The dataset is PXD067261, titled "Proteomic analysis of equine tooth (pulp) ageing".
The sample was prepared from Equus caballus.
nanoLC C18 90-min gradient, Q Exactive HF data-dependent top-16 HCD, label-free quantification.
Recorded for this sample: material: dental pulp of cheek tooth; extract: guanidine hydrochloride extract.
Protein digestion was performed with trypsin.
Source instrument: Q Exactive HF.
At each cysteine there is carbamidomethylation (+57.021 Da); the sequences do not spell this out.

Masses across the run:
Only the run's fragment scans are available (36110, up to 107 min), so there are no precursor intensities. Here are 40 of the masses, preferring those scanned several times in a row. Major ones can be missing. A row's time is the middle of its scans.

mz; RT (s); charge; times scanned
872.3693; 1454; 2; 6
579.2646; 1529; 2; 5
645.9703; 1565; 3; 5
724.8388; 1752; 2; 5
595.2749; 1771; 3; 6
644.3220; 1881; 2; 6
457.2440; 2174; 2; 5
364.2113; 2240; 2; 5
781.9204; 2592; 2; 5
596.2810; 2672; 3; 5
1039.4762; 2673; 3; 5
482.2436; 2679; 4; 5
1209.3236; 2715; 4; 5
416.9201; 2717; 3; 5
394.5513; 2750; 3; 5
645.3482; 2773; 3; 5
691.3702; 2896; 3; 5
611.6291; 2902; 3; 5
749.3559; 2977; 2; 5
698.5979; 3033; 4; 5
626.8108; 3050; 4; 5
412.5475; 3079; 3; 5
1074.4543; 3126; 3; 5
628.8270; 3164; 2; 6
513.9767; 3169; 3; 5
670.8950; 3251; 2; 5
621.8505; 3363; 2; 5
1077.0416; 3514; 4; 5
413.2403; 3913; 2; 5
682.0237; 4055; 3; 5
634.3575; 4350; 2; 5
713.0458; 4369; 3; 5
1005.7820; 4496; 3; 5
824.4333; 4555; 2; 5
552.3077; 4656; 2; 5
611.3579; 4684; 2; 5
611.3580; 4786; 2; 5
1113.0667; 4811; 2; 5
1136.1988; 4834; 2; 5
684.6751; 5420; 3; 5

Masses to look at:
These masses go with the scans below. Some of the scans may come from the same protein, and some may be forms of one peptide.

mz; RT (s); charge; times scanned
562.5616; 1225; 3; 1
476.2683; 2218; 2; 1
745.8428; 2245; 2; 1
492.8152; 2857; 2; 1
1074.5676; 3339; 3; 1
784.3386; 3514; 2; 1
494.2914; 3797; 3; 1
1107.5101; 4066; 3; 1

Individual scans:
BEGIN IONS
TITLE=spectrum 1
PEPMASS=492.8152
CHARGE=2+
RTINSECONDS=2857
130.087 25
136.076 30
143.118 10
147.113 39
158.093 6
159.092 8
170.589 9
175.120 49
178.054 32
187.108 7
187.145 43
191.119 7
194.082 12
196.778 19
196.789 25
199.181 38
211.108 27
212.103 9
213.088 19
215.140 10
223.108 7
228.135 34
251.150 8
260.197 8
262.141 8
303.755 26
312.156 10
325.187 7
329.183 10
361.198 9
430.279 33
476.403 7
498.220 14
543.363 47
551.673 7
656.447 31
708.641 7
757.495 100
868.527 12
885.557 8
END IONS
Likeliest peptide: VQTLLAAIR
Est. probability: 99%
Protein: Laminin subunit alpha-5 (LAMA5, F7BXV9)
Fragment ions:
y1 175.12
y4 430.28
y5 543.36
y6 656.45
y7 757.50
y8 885.56
b2 228.14
b3 329.18
y1-NH3 158.09
y8-NH3 868.53
b2-NH3 211.11
b3-NH3 312.16
internal-TL-CO 187.15
internal-TL 215.14

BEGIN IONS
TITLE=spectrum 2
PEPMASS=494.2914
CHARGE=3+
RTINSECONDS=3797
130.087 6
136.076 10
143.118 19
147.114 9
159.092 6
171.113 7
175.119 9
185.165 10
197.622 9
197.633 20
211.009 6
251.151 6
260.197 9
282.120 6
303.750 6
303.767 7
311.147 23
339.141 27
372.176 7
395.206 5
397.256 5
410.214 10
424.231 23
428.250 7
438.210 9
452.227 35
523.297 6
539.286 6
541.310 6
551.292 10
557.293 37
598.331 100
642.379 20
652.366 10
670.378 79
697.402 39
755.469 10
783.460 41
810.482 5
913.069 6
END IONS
Likeliest peptide: KGLEELLVGGSHLK as its M+1 isotope
Est. probability: 90%
Protein: Collagen alpha-1(VI) chain (COL6A1, A0A3Q2KM06)
Fragment ions:
y1 147.11
y2 260.20
y3 397.26
y5 541.31
y6 598.33
y7 697.40
y8 810.48
b4 428.25
b5 557.29
b6 670.38
b7 783.46
y1-NH3 130.09
y5-H2O 523.30
b5-H2O 539.29
b6-H2O 652.37
a6 642.38
a7 755.47
internal-GL-CO 143.12
internal-GL 171.11
internal-HL 251.15
internal-GSH 282.12
internal-GGSH 339.14
internal-LEE 372.18
internal-GSHL 395.21

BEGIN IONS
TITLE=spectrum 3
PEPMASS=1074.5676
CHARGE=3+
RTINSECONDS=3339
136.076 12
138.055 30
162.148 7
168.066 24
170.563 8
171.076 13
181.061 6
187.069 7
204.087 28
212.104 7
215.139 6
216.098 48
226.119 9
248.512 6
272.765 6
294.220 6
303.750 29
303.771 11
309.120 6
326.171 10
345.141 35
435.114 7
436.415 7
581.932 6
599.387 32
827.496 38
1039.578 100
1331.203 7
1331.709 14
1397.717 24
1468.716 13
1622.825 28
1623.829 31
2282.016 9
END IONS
Likeliest peptide: SQELTPGAPPSGPQPRPPTAVDPDVEPTLLR as its M+2 isotope
Est. probability: 60%
Could also be: other 40%
Protein: Laminin subunit alpha-5 (LAMA5, F7BXV9), if the peptide is right
Fragment ions:
y5 599.39
y7 827.50
y9 1039.58
y26++ 1331.20
b2 216.10
b3 345.14
internal-LT 215.14
internal-PQ 226.12
internal-VEP 326.17
y26++ isotope 1331.71

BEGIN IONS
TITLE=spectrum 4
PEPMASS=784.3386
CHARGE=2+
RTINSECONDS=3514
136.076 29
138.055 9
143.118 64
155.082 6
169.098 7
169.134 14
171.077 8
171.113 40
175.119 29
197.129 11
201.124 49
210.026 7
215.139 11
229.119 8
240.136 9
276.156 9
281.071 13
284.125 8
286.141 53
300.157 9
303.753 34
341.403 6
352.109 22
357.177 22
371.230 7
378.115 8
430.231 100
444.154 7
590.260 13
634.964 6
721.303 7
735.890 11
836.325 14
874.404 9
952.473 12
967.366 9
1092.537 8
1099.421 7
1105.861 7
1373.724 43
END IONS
Likeliest peptide: GLDIAMMDMCPGEK
Est. probability: 98%
Protein: peptidylprolyl isomerase (FKBP7, F6UVK1)
Fragment ions:
y2 276.16
y4 430.23
y5 590.26
y6 721.30
y7 836.33
y8 967.37
b2 171.11
b3 286.14
a2 143.12
internal-PG 155.08
internal-LD-CO 201.12
internal-LD 229.12
internal-PGE 284.13
internal-DIA 300.16
internal-MMD 378.12
internal-CPGE 444.15

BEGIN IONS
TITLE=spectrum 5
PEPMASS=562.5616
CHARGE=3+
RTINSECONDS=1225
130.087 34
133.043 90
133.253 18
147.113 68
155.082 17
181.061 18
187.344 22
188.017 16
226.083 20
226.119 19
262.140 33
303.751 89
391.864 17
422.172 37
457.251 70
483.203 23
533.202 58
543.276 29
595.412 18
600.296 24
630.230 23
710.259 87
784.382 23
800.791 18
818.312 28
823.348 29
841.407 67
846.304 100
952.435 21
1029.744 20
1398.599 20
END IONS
Likeliest peptide: QDSCRSELCQCDK
Est. probability: 90%
Protein: Phospholipase A2 (PLA2G2A, A0A9L0RFD9)
Fragment ions:
y1 147.11
y2 262.14
y3 422.17
y5 710.26
y6 823.35
y1-NH3 130.09
y4-NH3 533.20
b2-H2O 226.08
b5-NH3 630.23
b7-NH3 846.30
Imm-C(cam) 133.04

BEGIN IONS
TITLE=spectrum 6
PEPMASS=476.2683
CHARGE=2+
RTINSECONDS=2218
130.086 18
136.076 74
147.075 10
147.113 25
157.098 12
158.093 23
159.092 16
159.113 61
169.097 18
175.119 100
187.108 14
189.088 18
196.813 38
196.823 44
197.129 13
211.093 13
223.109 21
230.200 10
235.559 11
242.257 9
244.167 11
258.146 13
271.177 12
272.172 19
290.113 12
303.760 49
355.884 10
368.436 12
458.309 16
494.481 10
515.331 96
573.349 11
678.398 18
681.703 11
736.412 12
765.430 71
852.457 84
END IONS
Likeliest peptide: VSSYGGILR
Est. probability: 99%
Protein: Laminin subunit alpha-5 (LAMA5, F7BXV9)
Fragment ions:
y1 175.12
y4 458.31
y5 515.33
y6 678.40
y7 765.43
y8 852.46
b2 187.11
y1-NH3 158.09
y2-NH3 271.18
b2-H2O 169.10
a2 159.11
Imm-Y 136.08

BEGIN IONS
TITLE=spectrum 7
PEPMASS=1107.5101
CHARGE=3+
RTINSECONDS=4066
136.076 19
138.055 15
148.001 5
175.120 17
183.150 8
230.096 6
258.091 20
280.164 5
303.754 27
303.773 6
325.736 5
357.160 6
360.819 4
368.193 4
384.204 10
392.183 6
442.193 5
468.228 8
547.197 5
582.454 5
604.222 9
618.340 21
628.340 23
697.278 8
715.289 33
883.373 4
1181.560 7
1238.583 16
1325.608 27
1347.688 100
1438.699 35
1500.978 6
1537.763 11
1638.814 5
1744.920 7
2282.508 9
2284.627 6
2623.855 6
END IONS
Likeliest peptide: SGSEDPAAPCVSCPCPLSVPSNNFAVGCILR as its M+2 isotope
Est. probability: 60%
Could also be: other 40%
Protein: Laminin subunit alpha-5 (LAMA5, F7BXV9), if the peptide is right
Fragment ions:
y1 175.12
y5 618.34
y12 1347.69
b8 715.29
b8-H2O 697.28
internal-PCV 357.16
internal-PCPL 468.23
internal-PCVSC 604.22

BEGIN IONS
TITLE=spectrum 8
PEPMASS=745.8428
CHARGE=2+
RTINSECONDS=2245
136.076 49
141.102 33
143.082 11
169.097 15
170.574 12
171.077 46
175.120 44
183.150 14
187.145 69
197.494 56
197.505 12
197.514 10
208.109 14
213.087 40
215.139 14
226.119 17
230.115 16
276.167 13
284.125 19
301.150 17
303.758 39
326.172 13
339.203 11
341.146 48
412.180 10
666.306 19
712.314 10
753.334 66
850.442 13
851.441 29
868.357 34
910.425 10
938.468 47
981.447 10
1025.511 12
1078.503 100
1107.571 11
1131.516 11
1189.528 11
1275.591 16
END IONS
Likeliest peptide: APDQPLDSPYACR as its M+1 isotope
Est. probability: 99%
Protein: Laminin subunit alpha-5 (LAMA5, F7BXV9)
Fragment ions:
y1 175.12
y5 666.31
y6 753.33
y7 868.36
y8 981.45
y9 1078.50
b2 169.10
b3 284.13
b4 412.18
y10-NH3 1189.53
a2 141.10
internal-PLD 326.17
internal-QPL 339.20
internal-PDQ 341.15
Imm-Y 136.08

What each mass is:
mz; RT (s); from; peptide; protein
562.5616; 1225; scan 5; QDSCRSELCQCDK; PLA2G2A
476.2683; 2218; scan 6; VSSYGGILR; LAMA5
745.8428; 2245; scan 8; APDQPLDSPYACR as its M+1 isotope; LAMA5
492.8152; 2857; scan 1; VQTLLAAIR; LAMA5
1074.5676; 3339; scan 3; SQELTPGAPPSGPQPRPPTAVDPDVEPTLLR as its M+2 isotope (uncertain); LAMA5, if the peptide is right
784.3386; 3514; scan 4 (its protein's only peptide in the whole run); GLDIAMMDMCPGEK; FKBP7 (rests on one peptide)
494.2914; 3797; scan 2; KGLEELLVGGSHLK as its M+1 isotope; COL6A1
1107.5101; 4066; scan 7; SGSEDPAAPCVSCPCPLSVPSNNFAVGCILR as its M+2 isotope (uncertain); LAMA5, if the peptide is right

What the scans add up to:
- Scans 1, 6 and 8: 3 peptides of Laminin subunit alpha-5 (LAMA5, F7BXV9). These scans cover residues 418-430, 1701-1709 and 2272-2280 of its 3754 residues. Scans 3 and 7 may belong here too.